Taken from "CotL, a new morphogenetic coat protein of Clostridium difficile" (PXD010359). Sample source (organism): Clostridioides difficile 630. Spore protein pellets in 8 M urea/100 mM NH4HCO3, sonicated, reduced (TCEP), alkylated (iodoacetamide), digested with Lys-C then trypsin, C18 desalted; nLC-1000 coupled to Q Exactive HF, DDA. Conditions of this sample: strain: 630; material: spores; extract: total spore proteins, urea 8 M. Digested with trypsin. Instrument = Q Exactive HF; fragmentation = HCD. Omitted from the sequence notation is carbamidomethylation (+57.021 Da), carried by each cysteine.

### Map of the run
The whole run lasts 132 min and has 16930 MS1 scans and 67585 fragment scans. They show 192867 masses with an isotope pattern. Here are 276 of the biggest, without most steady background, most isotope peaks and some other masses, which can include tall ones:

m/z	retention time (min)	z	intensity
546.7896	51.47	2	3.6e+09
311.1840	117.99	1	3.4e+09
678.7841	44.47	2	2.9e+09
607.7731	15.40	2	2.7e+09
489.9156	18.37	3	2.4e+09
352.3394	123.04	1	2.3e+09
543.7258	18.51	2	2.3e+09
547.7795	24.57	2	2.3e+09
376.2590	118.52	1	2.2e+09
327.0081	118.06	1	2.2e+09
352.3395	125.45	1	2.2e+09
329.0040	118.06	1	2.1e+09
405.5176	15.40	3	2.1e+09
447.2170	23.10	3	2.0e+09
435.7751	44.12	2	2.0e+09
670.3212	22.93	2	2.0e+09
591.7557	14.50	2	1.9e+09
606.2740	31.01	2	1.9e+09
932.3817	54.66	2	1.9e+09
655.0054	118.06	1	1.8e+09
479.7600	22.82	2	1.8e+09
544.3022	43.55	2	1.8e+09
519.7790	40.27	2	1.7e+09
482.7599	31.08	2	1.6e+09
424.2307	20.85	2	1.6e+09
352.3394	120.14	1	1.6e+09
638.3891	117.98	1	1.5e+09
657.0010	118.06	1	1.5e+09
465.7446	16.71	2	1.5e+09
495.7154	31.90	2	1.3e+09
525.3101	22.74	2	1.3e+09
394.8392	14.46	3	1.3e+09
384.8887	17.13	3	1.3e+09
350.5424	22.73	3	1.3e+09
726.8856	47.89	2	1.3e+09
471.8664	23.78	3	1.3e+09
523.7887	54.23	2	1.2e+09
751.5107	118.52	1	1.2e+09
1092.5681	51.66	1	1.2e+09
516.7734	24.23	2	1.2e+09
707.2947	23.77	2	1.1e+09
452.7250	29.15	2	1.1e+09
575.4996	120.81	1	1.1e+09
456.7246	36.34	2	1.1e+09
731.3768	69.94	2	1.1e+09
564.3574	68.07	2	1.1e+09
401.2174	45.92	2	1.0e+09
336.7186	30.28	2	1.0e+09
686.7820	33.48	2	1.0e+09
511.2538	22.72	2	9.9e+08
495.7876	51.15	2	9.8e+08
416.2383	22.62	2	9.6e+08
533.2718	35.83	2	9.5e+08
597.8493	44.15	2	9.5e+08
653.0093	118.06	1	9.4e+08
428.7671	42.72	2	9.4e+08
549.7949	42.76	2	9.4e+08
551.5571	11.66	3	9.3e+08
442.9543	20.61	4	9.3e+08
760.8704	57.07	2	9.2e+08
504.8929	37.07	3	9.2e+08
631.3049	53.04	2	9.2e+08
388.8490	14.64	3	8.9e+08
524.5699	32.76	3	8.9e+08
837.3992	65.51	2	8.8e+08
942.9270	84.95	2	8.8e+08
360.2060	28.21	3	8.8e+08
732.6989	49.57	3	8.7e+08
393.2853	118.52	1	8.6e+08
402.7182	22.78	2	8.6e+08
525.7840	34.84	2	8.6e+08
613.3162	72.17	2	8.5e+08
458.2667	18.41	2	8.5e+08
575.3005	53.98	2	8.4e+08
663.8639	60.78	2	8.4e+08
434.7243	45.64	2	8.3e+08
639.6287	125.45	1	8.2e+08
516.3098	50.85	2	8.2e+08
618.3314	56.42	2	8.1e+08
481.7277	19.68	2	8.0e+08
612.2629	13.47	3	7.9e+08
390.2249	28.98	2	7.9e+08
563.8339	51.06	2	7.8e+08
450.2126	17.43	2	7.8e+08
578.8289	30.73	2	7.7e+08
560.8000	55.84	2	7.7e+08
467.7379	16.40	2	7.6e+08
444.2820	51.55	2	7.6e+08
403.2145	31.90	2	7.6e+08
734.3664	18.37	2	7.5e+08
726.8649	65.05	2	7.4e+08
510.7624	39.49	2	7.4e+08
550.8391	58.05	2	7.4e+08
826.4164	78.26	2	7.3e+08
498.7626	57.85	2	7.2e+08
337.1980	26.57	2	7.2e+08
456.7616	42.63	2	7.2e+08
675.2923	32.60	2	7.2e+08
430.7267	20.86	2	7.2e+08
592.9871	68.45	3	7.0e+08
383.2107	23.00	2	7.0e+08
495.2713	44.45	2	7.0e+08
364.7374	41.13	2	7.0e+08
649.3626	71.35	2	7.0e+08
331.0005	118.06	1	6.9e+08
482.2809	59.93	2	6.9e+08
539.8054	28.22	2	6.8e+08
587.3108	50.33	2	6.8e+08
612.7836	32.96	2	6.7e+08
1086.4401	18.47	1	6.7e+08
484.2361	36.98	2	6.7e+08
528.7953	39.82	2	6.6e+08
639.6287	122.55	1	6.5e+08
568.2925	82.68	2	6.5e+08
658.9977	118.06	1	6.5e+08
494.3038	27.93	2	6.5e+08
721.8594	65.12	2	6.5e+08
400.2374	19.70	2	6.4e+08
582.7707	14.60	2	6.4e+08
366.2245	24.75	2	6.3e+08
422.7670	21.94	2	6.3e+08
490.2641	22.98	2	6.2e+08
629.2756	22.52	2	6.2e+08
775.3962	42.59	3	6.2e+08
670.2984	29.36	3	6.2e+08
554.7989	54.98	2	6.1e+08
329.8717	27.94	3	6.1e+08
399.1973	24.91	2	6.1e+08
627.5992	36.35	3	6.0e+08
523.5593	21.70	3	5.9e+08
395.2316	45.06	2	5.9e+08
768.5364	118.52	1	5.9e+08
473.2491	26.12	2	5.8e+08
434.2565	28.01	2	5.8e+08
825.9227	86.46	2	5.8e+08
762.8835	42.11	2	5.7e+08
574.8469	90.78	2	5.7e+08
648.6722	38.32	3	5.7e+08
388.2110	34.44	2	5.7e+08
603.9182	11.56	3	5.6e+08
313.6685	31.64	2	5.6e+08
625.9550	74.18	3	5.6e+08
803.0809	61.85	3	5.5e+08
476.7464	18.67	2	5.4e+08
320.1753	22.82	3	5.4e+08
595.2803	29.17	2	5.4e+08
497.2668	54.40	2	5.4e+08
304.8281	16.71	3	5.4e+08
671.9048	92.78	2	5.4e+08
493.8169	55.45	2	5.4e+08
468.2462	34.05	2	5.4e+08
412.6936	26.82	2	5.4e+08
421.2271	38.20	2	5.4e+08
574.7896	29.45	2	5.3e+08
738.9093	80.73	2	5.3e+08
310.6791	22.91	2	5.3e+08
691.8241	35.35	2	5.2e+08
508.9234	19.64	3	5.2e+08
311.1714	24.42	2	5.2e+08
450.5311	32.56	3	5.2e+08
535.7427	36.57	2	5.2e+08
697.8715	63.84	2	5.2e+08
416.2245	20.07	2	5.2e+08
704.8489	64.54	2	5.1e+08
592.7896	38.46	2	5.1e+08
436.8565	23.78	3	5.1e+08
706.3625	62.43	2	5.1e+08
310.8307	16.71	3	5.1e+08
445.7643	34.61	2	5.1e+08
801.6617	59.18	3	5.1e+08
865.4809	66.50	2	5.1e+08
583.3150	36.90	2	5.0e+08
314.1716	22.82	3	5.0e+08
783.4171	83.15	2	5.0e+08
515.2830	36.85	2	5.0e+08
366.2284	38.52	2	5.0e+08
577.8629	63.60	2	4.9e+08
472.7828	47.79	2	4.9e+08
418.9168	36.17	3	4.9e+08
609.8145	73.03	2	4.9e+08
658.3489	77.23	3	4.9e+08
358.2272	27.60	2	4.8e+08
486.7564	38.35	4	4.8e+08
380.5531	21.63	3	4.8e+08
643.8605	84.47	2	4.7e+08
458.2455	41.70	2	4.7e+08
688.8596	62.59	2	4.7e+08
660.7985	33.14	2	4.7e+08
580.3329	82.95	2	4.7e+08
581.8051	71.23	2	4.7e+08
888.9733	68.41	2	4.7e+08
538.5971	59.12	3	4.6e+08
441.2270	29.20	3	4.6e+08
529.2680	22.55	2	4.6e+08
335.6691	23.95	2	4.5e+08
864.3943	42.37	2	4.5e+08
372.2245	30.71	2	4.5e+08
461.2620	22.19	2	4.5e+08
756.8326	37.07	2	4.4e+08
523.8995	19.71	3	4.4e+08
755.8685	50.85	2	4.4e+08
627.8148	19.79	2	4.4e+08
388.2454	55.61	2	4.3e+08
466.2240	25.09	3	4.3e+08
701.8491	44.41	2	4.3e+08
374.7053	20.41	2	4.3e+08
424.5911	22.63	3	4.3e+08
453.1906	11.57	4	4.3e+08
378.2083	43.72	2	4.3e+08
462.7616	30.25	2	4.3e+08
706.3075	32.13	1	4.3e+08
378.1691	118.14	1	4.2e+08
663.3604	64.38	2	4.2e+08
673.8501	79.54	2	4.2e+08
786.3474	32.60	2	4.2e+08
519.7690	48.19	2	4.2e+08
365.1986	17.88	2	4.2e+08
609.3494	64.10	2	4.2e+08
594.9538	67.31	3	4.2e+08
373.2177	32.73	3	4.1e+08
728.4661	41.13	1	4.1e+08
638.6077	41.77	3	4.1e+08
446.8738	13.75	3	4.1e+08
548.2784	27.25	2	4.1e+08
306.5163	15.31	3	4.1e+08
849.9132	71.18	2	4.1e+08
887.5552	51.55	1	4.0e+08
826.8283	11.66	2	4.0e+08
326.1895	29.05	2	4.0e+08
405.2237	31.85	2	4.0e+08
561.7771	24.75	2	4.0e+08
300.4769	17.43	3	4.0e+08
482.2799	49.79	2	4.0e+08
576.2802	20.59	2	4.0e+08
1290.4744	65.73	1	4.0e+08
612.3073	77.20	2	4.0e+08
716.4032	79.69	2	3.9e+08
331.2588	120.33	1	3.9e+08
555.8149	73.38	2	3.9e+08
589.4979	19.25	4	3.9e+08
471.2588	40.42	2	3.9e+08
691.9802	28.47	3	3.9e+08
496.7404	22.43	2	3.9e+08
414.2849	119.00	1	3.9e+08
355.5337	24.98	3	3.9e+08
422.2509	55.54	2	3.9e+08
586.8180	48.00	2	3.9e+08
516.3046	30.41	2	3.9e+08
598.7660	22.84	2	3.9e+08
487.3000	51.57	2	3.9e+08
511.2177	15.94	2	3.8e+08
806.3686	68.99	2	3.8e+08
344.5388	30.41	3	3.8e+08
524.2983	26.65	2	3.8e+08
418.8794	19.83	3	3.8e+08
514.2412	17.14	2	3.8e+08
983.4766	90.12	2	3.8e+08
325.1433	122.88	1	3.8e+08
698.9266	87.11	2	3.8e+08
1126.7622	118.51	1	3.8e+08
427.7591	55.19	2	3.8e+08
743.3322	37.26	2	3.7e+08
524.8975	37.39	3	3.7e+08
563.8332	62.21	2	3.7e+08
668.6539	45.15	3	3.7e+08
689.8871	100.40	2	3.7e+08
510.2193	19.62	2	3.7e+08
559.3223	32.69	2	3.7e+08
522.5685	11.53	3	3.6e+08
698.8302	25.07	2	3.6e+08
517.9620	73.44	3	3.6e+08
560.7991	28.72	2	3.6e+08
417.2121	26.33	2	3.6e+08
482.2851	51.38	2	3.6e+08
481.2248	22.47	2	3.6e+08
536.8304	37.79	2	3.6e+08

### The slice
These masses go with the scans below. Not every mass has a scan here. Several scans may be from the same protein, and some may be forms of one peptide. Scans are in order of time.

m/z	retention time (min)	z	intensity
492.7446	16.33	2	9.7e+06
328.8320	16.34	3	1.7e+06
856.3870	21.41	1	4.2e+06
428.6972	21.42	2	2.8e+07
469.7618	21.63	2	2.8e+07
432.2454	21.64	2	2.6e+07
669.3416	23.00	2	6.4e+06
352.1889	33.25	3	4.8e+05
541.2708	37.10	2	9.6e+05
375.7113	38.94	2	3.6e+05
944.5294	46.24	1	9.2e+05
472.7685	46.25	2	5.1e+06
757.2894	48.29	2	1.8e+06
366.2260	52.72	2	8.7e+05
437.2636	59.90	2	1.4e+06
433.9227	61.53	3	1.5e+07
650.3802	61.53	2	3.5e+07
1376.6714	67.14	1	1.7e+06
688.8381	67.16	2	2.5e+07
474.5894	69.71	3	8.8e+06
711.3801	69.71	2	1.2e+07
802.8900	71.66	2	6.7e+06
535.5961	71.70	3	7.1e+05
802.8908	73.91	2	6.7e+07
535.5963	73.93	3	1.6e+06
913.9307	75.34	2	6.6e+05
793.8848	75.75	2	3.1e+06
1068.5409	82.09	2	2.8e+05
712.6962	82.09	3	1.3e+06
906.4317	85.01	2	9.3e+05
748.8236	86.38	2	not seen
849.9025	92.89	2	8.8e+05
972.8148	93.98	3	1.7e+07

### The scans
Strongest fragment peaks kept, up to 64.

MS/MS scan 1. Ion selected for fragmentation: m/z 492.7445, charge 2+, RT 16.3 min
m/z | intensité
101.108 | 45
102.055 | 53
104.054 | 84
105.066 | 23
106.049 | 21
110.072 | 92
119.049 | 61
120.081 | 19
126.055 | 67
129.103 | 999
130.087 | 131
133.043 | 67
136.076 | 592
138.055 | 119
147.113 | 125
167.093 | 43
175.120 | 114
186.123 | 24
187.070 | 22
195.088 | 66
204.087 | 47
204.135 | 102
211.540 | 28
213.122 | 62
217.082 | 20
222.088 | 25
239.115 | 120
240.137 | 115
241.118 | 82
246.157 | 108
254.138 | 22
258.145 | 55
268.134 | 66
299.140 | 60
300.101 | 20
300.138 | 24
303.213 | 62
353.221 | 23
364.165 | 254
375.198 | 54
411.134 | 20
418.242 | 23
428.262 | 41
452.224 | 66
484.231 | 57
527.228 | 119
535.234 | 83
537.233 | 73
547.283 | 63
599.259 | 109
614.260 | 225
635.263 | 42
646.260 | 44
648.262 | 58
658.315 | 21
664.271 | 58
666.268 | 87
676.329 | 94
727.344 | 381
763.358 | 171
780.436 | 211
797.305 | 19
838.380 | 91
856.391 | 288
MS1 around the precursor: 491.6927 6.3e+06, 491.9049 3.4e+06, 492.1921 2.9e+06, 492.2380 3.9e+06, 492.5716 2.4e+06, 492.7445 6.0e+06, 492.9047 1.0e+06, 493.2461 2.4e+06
Proposed peptide: KELSYCGK (0.99)
Identified fragments:
147.11,y1
204.14,y2
364.17,y3
527.23,y4
614.26,y5
727.34,y6
856.39,y7
258.15,b2
838.38,b7
129.10,y1-H2O
130.09,y1-NH3
186.12,y2-H2O
240.14,b2-H2O
241.12,b2-NH3
353.22,b3-H2O
101.11,a1
484.23,parent-NH3^2+
411.13,internal SYC
102.06,imm(E)
133.04,imm(C(cam))
136.08,imm(Y)

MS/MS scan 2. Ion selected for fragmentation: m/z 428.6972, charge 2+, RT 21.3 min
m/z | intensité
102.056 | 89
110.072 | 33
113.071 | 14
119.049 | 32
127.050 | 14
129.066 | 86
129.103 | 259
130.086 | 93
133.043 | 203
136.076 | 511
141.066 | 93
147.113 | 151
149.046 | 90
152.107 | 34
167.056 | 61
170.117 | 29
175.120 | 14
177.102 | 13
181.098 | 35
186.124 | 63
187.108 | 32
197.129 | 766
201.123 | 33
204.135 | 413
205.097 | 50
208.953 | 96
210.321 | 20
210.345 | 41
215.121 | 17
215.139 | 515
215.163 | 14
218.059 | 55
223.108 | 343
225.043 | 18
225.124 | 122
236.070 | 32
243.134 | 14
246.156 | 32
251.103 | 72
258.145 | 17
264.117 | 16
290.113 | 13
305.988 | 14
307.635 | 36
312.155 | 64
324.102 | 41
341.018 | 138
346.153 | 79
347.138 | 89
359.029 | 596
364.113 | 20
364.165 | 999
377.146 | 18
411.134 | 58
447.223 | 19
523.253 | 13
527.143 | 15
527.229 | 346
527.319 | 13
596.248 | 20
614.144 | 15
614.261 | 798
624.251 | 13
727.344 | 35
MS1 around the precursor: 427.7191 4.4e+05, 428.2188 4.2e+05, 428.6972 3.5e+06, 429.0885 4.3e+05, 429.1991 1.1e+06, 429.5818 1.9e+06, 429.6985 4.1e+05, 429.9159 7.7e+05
Relative to scan 1, this peptide measures about 128.09 Da lighter. Shared peaks include scan 1's y1, y2, y3, y4, y5 and y6.
Proposed peptide: ELSYCGK (0.99)
Identified fragments:
147.11,y1
204.14,y2
364.17,y3
527.23,y4
264.12,y4^2+
614.26,y5
307.64,y5^2+
727.34,y6
243.13,b2
129.10,y1-H2O
130.09,y1-NH3
186.12,y2-H2O
187.11,y2-NH3
346.15,y3-H2O
347.14,y3-NH3
596.25,y5-H2O
225.12,b2-H2O
312.16,b3-H2O
102.06,a1
215.14,a2
201.12,internal LS
218.06,internal CG
223.11,internal SY-CO
251.10,internal SY
324.10,internal YC
411.13,internal SYC
133.04,imm(C(cam))
136.08,imm(Y)

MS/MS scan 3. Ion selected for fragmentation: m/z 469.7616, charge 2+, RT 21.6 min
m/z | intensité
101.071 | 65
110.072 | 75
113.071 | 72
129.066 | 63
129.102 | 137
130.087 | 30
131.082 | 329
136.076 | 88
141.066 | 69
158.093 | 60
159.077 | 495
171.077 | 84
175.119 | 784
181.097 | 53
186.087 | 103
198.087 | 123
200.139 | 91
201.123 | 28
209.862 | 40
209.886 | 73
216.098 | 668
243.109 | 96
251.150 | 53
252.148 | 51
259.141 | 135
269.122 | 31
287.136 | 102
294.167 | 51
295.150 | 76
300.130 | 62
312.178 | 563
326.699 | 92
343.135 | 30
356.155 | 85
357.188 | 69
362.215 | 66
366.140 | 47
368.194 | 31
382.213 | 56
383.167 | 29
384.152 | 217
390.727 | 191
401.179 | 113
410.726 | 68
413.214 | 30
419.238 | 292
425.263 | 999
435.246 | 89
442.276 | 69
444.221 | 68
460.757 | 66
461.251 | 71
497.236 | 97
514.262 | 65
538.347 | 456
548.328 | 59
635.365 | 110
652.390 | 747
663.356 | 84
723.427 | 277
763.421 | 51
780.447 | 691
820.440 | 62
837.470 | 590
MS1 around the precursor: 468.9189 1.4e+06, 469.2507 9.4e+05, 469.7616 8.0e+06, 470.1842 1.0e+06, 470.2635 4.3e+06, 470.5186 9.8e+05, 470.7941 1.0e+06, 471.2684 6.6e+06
Proposed peptide: no confident match

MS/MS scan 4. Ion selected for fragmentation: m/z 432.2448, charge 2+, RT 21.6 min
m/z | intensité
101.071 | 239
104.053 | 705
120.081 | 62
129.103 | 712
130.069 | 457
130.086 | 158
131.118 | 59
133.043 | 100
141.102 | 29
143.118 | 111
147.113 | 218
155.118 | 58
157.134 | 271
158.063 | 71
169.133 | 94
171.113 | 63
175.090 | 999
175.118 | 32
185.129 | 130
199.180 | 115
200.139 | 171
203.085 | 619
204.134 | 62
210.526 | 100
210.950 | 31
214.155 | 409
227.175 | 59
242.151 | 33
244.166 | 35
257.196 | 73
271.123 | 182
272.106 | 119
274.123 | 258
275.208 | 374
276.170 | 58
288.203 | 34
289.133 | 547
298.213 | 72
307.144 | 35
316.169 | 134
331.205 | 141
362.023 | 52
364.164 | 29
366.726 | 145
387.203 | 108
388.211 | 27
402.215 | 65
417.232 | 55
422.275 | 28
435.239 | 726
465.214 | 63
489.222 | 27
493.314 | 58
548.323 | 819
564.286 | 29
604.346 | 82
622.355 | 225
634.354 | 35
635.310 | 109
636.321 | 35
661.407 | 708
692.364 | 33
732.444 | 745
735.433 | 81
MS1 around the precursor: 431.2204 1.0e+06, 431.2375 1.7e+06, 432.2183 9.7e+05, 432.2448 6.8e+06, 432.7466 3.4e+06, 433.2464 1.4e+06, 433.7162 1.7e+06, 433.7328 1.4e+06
Proposed peptide: MAIICKK (0.50) or MALICKK (0.50)
Identified fragments (first sequence):
147.11,y1
275.21,y2
435.24,y3
548.32,y4
661.41,y5
331.21,y5^2+
732.44,y6
366.73,y6^2+
203.09,b2
316.17,b3
129.10,y1-H2O
130.09,y1-NH3
257.20,y2-H2O
175.09,a2
157.13,internal AI-CO
185.13,internal AI
199.18,internal II-CO
227.18,internal II
274.12,internal IC
289.13,internal CK
298.21,internal AII
402.22,internal ICK
104.05,imm(M)
133.04,imm(C(cam))

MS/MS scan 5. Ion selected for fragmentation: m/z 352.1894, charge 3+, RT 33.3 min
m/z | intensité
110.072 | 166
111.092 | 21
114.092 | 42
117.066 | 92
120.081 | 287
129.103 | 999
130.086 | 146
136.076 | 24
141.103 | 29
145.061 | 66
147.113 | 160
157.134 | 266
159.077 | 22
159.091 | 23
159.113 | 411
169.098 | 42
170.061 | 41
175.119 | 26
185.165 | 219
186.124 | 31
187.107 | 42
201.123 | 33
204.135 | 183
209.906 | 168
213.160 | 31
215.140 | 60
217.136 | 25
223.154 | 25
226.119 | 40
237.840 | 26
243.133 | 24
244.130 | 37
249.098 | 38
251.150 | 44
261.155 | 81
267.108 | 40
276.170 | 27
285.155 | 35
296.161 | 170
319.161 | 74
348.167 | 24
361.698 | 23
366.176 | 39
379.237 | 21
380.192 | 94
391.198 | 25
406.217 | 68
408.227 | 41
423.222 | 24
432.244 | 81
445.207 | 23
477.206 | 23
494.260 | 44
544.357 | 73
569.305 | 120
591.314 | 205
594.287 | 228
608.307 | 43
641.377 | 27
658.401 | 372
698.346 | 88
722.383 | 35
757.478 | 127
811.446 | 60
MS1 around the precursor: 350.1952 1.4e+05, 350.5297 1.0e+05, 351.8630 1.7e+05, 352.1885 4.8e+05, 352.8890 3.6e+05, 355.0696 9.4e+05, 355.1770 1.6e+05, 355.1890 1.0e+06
Proposed peptide: SGVLEHLDGK (0.99)
Identified fragments:
147.11,y1
204.14,y2
319.16,y3
432.24,y4
569.31,y5
285.16,y5^2+
698.35,y6
811.45,y7
406.22,y7^2+
145.06,b2
244.13,b3
129.10,y1-H2O
130.09,y1-NH3
186.12,y2-H2O
187.11,y2-NH3
226.12,b3-H2O
117.07,a2
366.18,internal HLD
380.19,internal LEH
110.07,imm(H)

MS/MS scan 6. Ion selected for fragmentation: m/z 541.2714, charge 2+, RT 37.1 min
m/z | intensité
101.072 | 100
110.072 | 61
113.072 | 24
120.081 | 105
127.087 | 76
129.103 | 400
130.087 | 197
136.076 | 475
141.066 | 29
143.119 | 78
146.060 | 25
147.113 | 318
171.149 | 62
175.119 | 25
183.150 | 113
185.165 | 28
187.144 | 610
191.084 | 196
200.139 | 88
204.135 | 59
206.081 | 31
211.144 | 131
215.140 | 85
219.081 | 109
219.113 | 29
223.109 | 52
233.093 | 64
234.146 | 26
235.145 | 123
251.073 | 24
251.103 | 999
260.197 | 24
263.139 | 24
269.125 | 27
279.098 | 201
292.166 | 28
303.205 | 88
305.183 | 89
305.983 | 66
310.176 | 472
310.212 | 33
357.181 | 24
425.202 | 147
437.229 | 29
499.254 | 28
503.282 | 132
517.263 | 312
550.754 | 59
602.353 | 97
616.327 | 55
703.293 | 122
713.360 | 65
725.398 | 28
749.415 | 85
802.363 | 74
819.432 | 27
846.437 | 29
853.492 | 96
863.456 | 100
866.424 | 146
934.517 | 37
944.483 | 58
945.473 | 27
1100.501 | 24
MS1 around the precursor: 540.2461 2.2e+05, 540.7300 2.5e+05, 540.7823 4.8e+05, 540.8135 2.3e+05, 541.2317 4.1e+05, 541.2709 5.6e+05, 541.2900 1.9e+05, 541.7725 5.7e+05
Proposed peptide: M[Oxidation]ANFVAEGVK (0.99)
Identified fragments:
147.11,y1
303.21,y3
503.28,y5
602.35,y6
749.42,y7
863.46,y8
934.52,y9
219.08,b2
129.10,y1-H2O
130.09,y1-NH3
846.44,y8-NH3
269.13,b3-CH4SO
191.08,a2
120.08,imm(F)

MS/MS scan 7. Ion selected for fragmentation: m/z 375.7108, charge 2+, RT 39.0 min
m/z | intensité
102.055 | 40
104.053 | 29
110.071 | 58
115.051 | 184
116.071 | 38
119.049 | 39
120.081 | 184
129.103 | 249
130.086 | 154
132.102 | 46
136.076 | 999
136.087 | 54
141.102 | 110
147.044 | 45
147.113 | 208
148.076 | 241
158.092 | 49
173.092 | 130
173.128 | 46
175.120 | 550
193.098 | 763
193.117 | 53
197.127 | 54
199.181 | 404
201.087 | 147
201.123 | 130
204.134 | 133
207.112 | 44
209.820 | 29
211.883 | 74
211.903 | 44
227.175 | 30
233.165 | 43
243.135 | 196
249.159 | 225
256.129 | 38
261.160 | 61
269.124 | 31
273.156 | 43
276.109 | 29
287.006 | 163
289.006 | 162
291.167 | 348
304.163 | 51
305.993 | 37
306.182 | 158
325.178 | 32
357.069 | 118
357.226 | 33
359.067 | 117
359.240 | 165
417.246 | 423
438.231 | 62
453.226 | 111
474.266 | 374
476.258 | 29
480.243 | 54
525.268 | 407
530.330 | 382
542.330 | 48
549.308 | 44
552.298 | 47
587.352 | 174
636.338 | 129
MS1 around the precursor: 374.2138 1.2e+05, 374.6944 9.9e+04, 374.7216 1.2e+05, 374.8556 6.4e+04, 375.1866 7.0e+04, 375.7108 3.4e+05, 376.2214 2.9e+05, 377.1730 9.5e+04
Proposed peptide: none found

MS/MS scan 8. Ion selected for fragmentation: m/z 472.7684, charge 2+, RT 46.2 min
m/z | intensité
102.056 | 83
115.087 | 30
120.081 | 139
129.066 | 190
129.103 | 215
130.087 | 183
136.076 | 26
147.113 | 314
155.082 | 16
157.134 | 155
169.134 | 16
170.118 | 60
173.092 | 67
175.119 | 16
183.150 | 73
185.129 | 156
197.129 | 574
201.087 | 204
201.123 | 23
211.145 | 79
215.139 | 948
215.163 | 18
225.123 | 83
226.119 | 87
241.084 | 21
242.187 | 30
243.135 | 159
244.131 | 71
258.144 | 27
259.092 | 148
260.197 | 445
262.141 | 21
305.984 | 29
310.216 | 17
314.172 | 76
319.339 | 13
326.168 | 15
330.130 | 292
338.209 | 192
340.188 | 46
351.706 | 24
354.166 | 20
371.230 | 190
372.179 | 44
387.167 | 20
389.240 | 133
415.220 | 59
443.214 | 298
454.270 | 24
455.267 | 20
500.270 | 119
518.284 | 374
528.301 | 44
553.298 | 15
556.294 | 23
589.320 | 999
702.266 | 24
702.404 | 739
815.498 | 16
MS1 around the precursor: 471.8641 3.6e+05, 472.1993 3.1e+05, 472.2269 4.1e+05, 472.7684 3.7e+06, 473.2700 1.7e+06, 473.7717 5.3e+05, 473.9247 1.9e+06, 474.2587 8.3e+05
Proposed peptide: EILAEEIK (0.99)
Identified fragments:
147.11,y1
260.20,y2
389.24,y3
518.28,y4
589.32,y5
702.40,y6
351.71,y6^2+
243.14,b2
556.29,b5
129.10,y1-H2O
130.09,y1-NH3
242.19,y2-H2O
371.23,y3-H2O
500.27,y4-H2O
225.12,b2-H2O
338.21,b3-H2O
102.06,a1
215.14,a2
528.30,a5
157.13,internal LA-CO
173.09,internal AE-CO
185.13,internal LA
201.09,internal AE
241.08,internal EE-H2O
259.09,internal EE
314.17,internal LAE
330.13,internal AEE
354.17,internal EEI-H2O
372.18,internal EEI
443.21,internal LAEE

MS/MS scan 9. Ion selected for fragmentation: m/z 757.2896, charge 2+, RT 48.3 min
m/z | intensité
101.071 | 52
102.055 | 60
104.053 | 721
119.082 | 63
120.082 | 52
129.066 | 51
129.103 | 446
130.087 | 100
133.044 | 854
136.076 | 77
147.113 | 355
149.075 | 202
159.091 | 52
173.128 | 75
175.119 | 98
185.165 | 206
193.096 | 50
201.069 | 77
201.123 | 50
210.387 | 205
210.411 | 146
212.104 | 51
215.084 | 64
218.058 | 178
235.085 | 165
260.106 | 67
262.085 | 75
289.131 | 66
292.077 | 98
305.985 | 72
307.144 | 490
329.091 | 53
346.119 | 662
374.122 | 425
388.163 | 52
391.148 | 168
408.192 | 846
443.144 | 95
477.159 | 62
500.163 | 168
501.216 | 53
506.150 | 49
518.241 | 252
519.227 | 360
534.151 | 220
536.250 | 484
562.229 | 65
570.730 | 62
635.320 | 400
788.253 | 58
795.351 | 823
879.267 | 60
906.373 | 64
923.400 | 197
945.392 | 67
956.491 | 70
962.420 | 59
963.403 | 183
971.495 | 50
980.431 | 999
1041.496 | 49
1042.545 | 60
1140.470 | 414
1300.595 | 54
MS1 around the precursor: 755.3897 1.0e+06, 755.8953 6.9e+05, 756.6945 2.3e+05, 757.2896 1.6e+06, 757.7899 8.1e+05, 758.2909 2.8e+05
Proposed peptide: not identified

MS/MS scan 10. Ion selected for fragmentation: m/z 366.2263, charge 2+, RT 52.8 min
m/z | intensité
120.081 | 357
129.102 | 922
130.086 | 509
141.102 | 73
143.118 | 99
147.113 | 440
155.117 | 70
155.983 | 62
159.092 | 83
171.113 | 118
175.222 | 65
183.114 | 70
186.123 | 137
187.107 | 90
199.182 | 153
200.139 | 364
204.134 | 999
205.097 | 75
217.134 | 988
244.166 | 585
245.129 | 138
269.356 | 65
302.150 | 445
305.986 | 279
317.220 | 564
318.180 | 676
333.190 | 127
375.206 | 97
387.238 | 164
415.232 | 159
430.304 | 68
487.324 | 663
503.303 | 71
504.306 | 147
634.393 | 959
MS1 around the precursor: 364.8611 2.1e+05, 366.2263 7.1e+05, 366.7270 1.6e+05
Proposed peptide: PFGLIGK (0.99)
Identified fragments:
147.11,y1
204.13,y2
317.22,y3
430.30,y4
487.32,y5
244.17,y5^2+
634.39,y6
245.13,b2
302.15,b3
415.23,b4
129.10,y1-H2O
130.09,y1-NH3
186.12,y2-H2O
187.11,y2-NH3
217.13,a2
387.24,a4
143.12,internal GL-CO
171.11,internal GL
205.10,internal FG
318.18,internal FGL
120.08,imm(F)

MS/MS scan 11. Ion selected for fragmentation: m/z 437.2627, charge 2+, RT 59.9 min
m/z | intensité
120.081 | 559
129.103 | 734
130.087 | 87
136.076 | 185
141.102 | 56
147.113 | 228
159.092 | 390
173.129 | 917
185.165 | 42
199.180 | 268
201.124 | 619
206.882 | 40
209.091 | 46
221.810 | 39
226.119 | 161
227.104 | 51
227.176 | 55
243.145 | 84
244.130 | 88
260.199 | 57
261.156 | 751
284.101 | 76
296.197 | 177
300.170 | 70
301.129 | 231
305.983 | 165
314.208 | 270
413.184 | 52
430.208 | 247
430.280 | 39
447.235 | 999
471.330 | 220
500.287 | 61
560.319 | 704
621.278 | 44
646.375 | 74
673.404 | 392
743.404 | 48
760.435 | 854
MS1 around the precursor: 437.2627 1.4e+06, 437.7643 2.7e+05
Proposed peptide: ISIIWNK (0.99)
Identified fragments:
147.11,y1
261.16,y2
447.24,y3
560.32,y4
673.40,y5
760.44,y6
201.12,b2
314.21,b3
129.10,y1-H2O
130.09,y1-NH3
243.15,y2-H2O
244.13,y2-NH3
430.21,y3-NH3
743.40,y6-NH3
296.20,b3-H2O
173.13,a2
199.18,internal II-CO
227.18,internal II
300.17,internal IW
301.13,internal WN
500.29,internal SIIW
159.09,imm(W)

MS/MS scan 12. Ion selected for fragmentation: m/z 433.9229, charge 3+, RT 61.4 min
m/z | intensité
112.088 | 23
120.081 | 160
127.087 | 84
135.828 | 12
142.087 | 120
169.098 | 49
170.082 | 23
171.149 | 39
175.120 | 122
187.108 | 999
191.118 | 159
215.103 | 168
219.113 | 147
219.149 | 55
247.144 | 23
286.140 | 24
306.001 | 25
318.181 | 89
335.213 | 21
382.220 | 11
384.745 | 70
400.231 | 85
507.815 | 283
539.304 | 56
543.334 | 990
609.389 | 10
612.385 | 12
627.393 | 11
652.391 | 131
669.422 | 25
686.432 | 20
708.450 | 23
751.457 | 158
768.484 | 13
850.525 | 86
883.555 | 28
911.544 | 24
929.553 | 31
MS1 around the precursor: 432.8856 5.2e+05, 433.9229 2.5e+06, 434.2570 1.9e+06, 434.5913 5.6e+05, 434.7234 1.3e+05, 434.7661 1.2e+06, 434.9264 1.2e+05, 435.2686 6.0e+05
Proposed peptide: DVAFVVIRPQR (0.99)
Identified fragments:
175.12,y1
400.23,y3
669.42,y5
335.21,y5^2+
768.48,y6
384.75,y6^2+
507.82,y8^2+
543.33,y9^2+
215.10,b2
286.14,b3
382.22,y3-H2O
539.30,y4-NH3
652.39,y5-NH3
751.46,y6-NH3
850.53,y7-NH3
187.11,a2
191.12,internal AF-CO
219.11,internal AF
219.15,internal FV-CO
247.14,internal FV
318.18,internal VAF
112.09,imm(R-NH3)
120.08,imm(F)

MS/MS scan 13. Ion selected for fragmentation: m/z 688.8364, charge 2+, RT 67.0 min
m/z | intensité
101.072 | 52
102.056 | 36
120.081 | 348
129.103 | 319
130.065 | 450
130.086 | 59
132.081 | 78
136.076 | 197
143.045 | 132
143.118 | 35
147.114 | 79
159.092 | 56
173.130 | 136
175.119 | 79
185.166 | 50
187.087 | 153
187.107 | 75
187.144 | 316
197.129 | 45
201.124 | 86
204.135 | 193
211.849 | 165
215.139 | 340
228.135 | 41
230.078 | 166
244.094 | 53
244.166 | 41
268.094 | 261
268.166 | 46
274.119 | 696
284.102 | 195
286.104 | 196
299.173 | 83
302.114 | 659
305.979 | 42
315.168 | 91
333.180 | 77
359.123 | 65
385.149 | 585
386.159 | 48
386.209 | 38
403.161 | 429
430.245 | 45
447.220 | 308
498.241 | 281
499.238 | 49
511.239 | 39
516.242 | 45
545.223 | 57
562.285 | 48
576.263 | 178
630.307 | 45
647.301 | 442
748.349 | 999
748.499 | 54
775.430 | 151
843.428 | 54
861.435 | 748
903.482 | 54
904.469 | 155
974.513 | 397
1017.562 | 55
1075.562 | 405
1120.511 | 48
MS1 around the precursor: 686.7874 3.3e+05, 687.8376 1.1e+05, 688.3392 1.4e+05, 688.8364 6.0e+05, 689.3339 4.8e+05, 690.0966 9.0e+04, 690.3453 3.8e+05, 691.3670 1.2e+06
Proposed peptide: DWTLITAENEGK (0.99)
Identified fragments:
147.11,y1
204.14,y2
333.18,y3
447.22,y4
576.26,y5
647.30,y6
748.35,y7
861.44,y8
974.51,y9
1075.56,y10
302.11,b2
403.16,b3
516.24,b4
129.10,y1-H2O
130.09,y1-NH3
187.11,y2-NH3
315.17,y3-H2O
843.43,y8-H2O
284.10,b2-H2O
385.15,b3-H2O
498.24,b4-H2O
274.12,a2
187.14,internal TL-CO
197.13,internal TL-H2O
215.14,internal TL
244.09,internal EN
102.06,imm(E)
159.09,imm(W)

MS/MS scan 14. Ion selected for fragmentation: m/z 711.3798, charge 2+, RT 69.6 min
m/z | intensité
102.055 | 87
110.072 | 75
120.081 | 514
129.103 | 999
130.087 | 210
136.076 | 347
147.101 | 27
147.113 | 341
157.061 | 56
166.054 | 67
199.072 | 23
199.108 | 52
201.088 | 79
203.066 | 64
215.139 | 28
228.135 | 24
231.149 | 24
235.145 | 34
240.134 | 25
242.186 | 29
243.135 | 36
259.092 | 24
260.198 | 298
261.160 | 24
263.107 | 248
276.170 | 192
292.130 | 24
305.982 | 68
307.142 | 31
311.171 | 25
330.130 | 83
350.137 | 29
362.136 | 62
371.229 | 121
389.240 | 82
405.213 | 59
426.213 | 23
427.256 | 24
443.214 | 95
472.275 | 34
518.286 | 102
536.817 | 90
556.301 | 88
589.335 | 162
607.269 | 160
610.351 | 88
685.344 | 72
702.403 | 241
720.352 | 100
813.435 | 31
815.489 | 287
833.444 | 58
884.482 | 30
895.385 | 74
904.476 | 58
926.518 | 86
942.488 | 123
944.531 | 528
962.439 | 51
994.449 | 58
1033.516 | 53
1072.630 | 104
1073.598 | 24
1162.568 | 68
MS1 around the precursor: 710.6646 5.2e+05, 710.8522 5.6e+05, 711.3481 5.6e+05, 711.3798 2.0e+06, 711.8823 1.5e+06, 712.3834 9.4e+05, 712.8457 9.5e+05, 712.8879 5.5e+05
Relative to scan 8, the neutral mass is about 477.22 Da heavier. Recurring here: scan 8's y1, y2, y3, y4 and y6. Moved by the same mass: scan 8's b2 to 720.35 (b6 here), b5 to 1033.52 (b9 here).
Proposed peptide: SDFKEILAEEIK (0.99)
Identified fragments:
147.11,y1
260.20,y2
389.24,y3
518.29,y4
702.40,y6
815.49,y7
944.53,y8
1072.63,y9
536.82,y9^2+
610.35,y10^2+
203.07,b2
350.14,b3
607.27,b5
720.35,b6
833.44,b7
904.48,b8
1033.52,b9
1162.57,b10
129.10,y1-H2O
130.09,y1-NH3
242.19,y2-H2O
371.23,y3-H2O
926.52,y8-H2O
201.09,internal AE
215.14,internal EI-CO
243.14,internal EI
259.09,internal EE
276.17,internal FK
330.13,internal AEE
405.21,internal FKE
427.26,internal EILA
443.21,internal LAEE
102.06,imm(E)
120.08,imm(F)

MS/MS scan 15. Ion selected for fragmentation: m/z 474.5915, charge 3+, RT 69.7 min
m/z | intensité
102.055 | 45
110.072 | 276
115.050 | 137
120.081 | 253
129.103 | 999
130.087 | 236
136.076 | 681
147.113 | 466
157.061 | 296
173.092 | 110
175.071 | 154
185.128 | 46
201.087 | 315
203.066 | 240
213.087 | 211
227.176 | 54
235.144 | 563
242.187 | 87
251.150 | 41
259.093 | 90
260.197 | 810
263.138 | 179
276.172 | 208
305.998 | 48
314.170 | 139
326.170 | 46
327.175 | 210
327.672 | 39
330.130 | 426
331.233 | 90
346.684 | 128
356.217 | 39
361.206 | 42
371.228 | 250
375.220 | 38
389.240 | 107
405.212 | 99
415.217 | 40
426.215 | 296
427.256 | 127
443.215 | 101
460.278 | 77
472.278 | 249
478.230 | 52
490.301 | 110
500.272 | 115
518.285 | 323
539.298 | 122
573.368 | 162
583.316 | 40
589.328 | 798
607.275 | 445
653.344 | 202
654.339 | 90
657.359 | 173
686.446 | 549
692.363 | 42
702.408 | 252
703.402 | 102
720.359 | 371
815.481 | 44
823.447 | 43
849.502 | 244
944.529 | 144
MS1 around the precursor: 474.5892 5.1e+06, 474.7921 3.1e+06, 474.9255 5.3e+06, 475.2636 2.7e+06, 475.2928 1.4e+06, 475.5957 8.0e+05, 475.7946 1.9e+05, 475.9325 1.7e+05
The same neutral mass as scan 14, at another charge and at about the same time. Shared peaks include scan 14's b6, y1, y2, y3, y4, y6, y7 and y8.
Proposed peptide: SDFKEILAEEIK (0.90)
Identified fragments:
147.11,y1
260.20,y2
389.24,y3
518.29,y4
589.33,y5
702.41,y6
815.48,y7
944.53,y8
203.07,b2
478.23,b4
607.28,b5
720.36,b6
129.10,y1-H2O
130.09,y1-NH3
242.19,y2-H2O
371.23,y3-H2O
500.27,y4-H2O
175.07,a2
692.36,a6
314.17,internal LAE
330.13,internal AEE
356.22,internal EIL
405.21,internal FKE
427.26,internal EILA
443.22,internal LAEE
102.06,imm(E)
120.08,imm(F)

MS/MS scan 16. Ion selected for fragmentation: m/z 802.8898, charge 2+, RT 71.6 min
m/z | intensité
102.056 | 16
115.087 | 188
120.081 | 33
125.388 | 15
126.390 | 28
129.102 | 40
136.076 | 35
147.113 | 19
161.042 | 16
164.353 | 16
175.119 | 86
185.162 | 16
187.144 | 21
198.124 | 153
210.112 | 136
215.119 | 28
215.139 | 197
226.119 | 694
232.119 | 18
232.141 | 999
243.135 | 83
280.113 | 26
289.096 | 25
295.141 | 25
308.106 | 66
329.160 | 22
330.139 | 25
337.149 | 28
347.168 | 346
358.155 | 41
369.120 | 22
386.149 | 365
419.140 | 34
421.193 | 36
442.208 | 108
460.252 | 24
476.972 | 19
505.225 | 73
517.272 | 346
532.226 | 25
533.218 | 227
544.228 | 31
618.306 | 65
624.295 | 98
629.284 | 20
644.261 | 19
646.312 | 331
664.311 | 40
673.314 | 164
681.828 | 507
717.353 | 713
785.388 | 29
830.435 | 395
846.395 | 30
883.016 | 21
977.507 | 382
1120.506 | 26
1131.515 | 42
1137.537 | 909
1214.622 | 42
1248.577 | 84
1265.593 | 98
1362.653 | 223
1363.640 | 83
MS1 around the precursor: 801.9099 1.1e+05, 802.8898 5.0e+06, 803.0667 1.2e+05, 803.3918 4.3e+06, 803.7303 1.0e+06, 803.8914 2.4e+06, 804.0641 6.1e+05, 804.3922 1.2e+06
Proposed peptide: LEPQCFIAEGIDGR (0.99)
Identified fragments:
175.12,y1
232.14,y2
347.17,y3
460.25,y4
517.27,y5
646.31,y6
717.35,y7
830.44,y8
977.51,y9
1137.54,y10
1265.59,y11
1362.65,y12
681.83,y12^2+
243.14,b2
329.16,y3-H2O
330.14,y3-NH3
629.28,y6-NH3
1120.51,y10-NH3
1248.58,y11-NH3
624.30,y11-H2O^2+
673.31,y12-NH3^2+
215.14,a2
198.12,internal PQ-CO
226.12,internal PQ
280.11,internal CF-CO
289.10,internal QC
308.11,internal CF
386.15,internal PQC
421.19,internal CFI
533.22,internal PQCF
102.06,imm(E)
120.08,imm(F)

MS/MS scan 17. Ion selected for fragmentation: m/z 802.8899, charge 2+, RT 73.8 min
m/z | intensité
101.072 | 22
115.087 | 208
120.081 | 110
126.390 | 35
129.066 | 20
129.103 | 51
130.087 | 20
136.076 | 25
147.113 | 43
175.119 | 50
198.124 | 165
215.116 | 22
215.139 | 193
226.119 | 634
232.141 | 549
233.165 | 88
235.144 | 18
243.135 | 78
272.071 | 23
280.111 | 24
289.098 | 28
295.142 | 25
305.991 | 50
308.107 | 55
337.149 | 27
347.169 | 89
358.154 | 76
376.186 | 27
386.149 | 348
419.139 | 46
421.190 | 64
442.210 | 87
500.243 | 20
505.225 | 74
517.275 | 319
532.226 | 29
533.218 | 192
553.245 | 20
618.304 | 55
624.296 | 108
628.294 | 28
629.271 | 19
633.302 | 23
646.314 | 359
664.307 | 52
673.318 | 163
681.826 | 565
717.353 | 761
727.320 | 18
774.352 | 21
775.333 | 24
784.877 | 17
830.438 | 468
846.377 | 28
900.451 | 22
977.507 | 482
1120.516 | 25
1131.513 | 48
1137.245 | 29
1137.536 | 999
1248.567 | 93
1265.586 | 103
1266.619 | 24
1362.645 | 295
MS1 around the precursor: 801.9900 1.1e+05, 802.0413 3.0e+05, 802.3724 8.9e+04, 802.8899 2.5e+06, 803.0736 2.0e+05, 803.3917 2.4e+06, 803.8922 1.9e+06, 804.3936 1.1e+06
Same precursor as scan 16, but 2 min later. Shared peaks include scan 16's y6, y7, y8, y9, y10, y11, y12 and y12^2+.
Proposed peptide: LEPQCFIAEGIDGR (0.99)
Identified fragments:
175.12,y1
232.14,y2
347.17,y3
517.28,y5
646.31,y6
717.35,y7
830.44,y8
977.51,y9
1137.54,y10
1265.59,y11
633.30,y11^2+
1362.65,y12
681.83,y12^2+
243.14,b2
215.12,y2-NH3
500.24,y5-NH3
1120.52,y10-NH3
1248.57,y11-NH3
624.30,y11-H2O^2+
673.32,y12-NH3^2+
215.14,a2
198.12,internal PQ-CO
226.12,internal PQ
280.11,internal CF-CO
289.10,internal QC
308.11,internal CF
386.15,internal PQC
421.19,internal CFI
533.22,internal PQCF
101.07,imm(Q)
120.08,imm(F)

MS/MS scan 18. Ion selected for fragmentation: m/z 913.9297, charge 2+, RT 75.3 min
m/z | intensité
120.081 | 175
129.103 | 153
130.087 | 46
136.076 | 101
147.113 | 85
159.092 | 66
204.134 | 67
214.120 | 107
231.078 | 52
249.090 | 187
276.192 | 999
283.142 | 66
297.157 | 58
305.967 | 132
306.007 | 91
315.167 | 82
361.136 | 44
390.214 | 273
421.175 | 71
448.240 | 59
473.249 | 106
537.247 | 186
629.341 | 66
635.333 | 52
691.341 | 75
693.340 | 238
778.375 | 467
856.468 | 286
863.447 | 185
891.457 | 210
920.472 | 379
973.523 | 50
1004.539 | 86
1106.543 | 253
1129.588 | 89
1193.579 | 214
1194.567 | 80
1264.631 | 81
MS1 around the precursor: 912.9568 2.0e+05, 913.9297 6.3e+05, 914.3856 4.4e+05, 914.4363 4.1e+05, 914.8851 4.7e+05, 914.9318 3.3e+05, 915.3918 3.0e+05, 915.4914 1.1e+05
Proposed peptide: VNTM[Oxidation]TASWGGLGVM[Oxidation]WGK (0.99)
Identified fragments:
147.11,y1
204.13,y2
390.21,y3
537.25,y4
693.34,y6
863.45,y8
920.47,y9
1106.54,y10
1193.58,y11
1264.63,y12
214.12,b2
315.17,b3
129.10,y1-H2O
130.09,y1-NH3
473.25,y4-CH4SO
629.34,y6-CH4SO
856.47,y9-CH4SO
1129.59,y11-CH4SO
297.16,b3-H2O
421.18,internal TM[Oxidation]TA
159.09,imm(W)

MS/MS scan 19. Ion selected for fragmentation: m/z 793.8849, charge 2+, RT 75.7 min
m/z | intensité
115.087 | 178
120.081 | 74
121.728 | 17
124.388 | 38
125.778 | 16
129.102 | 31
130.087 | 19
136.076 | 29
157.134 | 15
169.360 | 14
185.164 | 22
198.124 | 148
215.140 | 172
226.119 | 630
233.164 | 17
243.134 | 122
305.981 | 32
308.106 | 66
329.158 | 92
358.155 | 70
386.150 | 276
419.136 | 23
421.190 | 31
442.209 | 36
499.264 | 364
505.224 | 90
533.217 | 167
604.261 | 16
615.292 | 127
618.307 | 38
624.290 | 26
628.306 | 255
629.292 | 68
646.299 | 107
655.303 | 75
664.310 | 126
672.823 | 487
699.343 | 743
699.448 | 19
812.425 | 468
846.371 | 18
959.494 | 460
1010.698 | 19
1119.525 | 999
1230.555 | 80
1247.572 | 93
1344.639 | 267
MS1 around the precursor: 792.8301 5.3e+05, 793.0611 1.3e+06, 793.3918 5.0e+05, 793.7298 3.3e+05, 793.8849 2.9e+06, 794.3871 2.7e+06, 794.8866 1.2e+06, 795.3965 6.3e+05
Relative to scan 16, the neutral mass is about 18.01 Da lighter. Recurring here: that scan's b2. Shifted by that mass: that scan's y3 to 329.16, y5 to 499.26, y6 to 628.31, y7 to 699.34, y8 to 812.43.
Proposed peptide: LEPQCFIAEGID[Dehydrated]GR (0.85)
Identified fragments:
329.16,y3
499.26,y5
628.31,y6
699.34,y7
812.43,y8
959.49,y9
1119.53,y10
1247.57,y11
624.29,y11^2+
1344.64,y12
672.82,y12^2+
243.13,b2
1230.56,y11-NH3
615.29,y11-H2O^2+
664.31,y12-NH3^2+
215.14,a2
198.12,internal PQ-CO
226.12,internal PQ
308.11,internal CF
386.15,internal PQC
421.19,internal CFI
533.22,internal PQCF
646.30,internal PQCFI
120.08,imm(F)

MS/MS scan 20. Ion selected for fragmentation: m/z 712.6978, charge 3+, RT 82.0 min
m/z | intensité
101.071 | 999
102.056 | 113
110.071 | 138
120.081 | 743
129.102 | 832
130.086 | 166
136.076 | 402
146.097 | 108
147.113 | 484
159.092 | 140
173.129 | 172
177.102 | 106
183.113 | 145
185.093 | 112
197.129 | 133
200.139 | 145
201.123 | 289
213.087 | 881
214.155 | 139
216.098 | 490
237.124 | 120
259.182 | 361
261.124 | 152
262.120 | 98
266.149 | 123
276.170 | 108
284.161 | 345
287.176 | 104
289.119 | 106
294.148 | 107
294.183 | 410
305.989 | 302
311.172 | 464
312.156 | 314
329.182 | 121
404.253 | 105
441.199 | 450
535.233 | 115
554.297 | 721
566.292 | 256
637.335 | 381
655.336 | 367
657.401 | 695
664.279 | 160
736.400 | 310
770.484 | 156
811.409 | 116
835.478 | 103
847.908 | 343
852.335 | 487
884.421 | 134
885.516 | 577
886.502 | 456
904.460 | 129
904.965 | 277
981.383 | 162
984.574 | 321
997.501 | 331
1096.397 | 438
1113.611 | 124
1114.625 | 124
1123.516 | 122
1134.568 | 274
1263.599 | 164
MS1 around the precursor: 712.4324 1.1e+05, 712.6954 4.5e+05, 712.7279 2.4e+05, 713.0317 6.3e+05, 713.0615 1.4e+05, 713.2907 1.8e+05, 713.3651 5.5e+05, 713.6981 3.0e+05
Proposed peptide: ISQIGFNIEHLNDTPYFK (0.99)
Identified fragments:
147.11,y1
294.18,y2
554.30,y4
655.34,y5
884.42,y7
997.50,y8
1134.57,y9
1263.60,y10
847.91,y14^2+
904.46,y15^2+
201.12,b2
329.18,b3
129.10,y1-H2O
130.09,y1-NH3
276.17,y2-H2O
637.34,y5-H2O
183.11,b2-H2O
311.17,b3-H2O
312.16,b3-NH3
173.13,a2
101.07,imm(Q)
102.06,imm(E)
110.07,imm(H)
120.08,imm(F)
136.08,imm(Y)
904.97,y15^2+ 13C

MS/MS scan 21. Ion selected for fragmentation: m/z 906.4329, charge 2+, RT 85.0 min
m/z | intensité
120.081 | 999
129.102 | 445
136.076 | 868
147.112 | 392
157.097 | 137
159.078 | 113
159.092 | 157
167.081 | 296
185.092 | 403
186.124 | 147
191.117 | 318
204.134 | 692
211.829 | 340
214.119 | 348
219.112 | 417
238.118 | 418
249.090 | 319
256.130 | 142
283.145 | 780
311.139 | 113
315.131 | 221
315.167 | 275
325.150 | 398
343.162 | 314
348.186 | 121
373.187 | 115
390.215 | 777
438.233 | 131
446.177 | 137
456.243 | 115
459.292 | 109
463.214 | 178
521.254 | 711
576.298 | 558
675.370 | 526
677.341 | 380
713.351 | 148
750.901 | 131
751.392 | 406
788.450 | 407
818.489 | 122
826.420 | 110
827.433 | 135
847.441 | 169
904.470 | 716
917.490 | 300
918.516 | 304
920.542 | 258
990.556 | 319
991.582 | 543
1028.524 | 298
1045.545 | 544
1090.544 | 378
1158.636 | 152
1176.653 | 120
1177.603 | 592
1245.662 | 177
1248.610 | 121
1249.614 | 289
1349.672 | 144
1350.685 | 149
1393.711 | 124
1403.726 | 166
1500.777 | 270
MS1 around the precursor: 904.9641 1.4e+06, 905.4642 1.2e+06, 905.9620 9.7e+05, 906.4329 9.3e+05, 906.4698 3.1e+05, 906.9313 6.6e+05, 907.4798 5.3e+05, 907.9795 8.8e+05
Proposed peptide: VNTM[Oxidation]TASWGGLGVMWGK isolated at M+1 (0.99)
Identified fragments:
147.11,y1
204.13,y2
390.22,y3
521.25,y4
677.34,y6
847.44,y8
904.47,y9
1090.54,y10
1177.60,y11
1248.61,y12
1349.67,y13
214.12,b2
315.17,b3
129.10,y1-H2O
373.19,y3-NH3
186.12,a2
159.09,imm(W)
1249.61,y12 13C
1350.69,y13 13C

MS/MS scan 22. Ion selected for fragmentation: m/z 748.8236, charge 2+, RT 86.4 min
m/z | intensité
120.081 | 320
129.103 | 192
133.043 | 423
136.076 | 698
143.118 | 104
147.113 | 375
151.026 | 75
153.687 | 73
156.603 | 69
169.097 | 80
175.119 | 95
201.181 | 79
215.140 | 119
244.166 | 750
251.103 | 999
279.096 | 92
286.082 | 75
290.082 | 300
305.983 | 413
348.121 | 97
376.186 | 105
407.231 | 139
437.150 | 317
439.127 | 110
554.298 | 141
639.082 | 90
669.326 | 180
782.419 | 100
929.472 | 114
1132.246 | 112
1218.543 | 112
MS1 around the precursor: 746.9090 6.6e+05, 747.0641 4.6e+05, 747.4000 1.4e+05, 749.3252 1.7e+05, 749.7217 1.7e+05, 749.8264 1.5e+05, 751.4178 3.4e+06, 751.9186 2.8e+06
Proposed peptide: DYCEFIDFYPK (0.50) or DYCEFLDFYPK (0.50)
Identified fragments (first sequence):
147.11,y1
244.17,y2
407.23,y3
554.30,y4
669.33,y5
782.42,y6
929.47,y7
1218.54,y9
279.10,b2
439.13,b3
129.10,y1-H2O
251.10,a2
290.08,internal CE
376.19,internal FID
437.15,internal CEF
120.08,imm(F)
133.04,imm(C(cam))
136.08,imm(Y)

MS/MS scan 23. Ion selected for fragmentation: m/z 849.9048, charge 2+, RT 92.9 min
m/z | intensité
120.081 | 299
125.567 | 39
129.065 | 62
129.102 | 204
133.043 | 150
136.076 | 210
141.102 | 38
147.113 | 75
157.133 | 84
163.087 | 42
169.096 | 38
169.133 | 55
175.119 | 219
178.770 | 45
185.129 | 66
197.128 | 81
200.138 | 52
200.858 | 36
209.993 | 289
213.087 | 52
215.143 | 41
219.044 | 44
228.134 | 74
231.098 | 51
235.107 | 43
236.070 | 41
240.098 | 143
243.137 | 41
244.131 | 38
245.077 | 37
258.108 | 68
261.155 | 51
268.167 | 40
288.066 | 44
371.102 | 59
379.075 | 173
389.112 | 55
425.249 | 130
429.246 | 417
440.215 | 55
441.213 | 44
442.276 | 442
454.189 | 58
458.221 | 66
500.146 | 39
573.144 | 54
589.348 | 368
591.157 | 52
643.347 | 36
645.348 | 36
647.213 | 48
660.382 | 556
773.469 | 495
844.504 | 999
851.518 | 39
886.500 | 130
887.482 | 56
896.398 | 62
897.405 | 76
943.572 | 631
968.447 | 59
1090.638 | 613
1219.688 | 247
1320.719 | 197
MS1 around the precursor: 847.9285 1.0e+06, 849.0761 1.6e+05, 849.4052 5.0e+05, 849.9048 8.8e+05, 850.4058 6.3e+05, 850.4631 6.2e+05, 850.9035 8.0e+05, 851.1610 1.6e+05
Proposed peptide: unidentified

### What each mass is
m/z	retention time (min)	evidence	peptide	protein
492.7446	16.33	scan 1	KELSYCGK	Flavin reductase like domain-containing protein (Q185R1)
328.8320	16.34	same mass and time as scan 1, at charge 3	KELSYCGK	Flavin reductase like domain-containing protein (Q185R1)
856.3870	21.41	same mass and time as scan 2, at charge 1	ELSYCGK	Flavin reductase like domain-containing protein (Q185R1)
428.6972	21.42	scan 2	ELSYCGK	Flavin reductase like domain-containing protein (Q185R1)
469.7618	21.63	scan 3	unlabelled	-
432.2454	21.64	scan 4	MAIICKK (I or L uncertain)	Flavin reductase like domain-containing protein (Q185R1)
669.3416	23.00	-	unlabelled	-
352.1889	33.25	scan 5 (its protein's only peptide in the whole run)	SGVLEHLDGK	Peptidase M20 domain-containing protein 2 (Q188X2) (rests on one peptide)
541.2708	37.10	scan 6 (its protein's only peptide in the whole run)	M[Oxidation]ANFVAEGVK	fldX (rests on one peptide)
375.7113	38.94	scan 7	unlabelled	-
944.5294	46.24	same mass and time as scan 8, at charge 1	EILAEEIK	Flavin reductase like domain-containing protein (Q185R1)
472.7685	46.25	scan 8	EILAEEIK	Flavin reductase like domain-containing protein (Q185R1)
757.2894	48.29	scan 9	unlabelled	-
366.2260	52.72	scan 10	PFGLIGK	Flavin reductase like domain-containing protein (Q185R1)
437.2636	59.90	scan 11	ISIIWNK	Cyclic di-GMP phosphodiesterase Gmr (A0A9X8WR64)
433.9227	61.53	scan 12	DVAFVVIRPQR	Flavin reductase like domain-containing protein (Q185R1)
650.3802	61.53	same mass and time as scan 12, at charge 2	DVAFVVIRPQR	Flavin reductase like domain-containing protein (Q185R1)
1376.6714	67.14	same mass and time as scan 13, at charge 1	DWTLITAENEGK	Flavin reductase like domain-containing protein (Q185R1)
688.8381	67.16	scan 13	DWTLITAENEGK	Flavin reductase like domain-containing protein (Q185R1)
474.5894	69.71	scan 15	SDFKEILAEEIK	Flavin reductase like domain-containing protein (Q185R1)
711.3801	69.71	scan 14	SDFKEILAEEIK	Flavin reductase like domain-containing protein (Q185R1)
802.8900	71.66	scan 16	LEPQCFIAEGIDGR	Flavin reductase like domain-containing protein (Q185R1)
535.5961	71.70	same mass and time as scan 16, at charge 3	LEPQCFIAEGIDGR	Flavin reductase like domain-containing protein (Q185R1)
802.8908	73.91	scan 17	LEPQCFIAEGIDGR	Flavin reductase like domain-containing protein (Q185R1)
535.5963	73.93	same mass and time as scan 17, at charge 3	LEPQCFIAEGIDGR	Flavin reductase like domain-containing protein (Q185R1)
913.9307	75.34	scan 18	VNTM[Oxidation]TASWGGLGVM[Oxidation]WGK	Flavin reductase like domain-containing protein (Q185R1)
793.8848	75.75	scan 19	LEPQCFIAEGID[Dehydrated]GR	Flavin reductase like domain-containing protein (Q185R1)
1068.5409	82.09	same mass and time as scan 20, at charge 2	ISQIGFNIEHLNDTPYFK	Flavin reductase like domain-containing protein (Q185R1)
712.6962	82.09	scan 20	ISQIGFNIEHLNDTPYFK	Flavin reductase like domain-containing protein (Q185R1)
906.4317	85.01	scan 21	VNTM[Oxidation]TASWGGLGVMWGK isolated at M+1	Flavin reductase like domain-containing protein (Q185R1)
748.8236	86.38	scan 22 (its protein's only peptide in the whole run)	DYCEFIDFYPK (I or L uncertain)	cheA (rests on one peptide)
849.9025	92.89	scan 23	unlabelled	-
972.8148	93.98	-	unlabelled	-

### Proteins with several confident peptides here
- Scans 1, 2, 4, 8, 10, 12, 13, 14, 15, 16, 17, 18, 19, 20 and 21: 11 peptides of Flavin reductase like domain-containing protein (CD630_21210, Q185R1). These scans cover residues 2-13, 16-62, 85-92, 101-118, 122-128 and 134-147 of its 170 residues.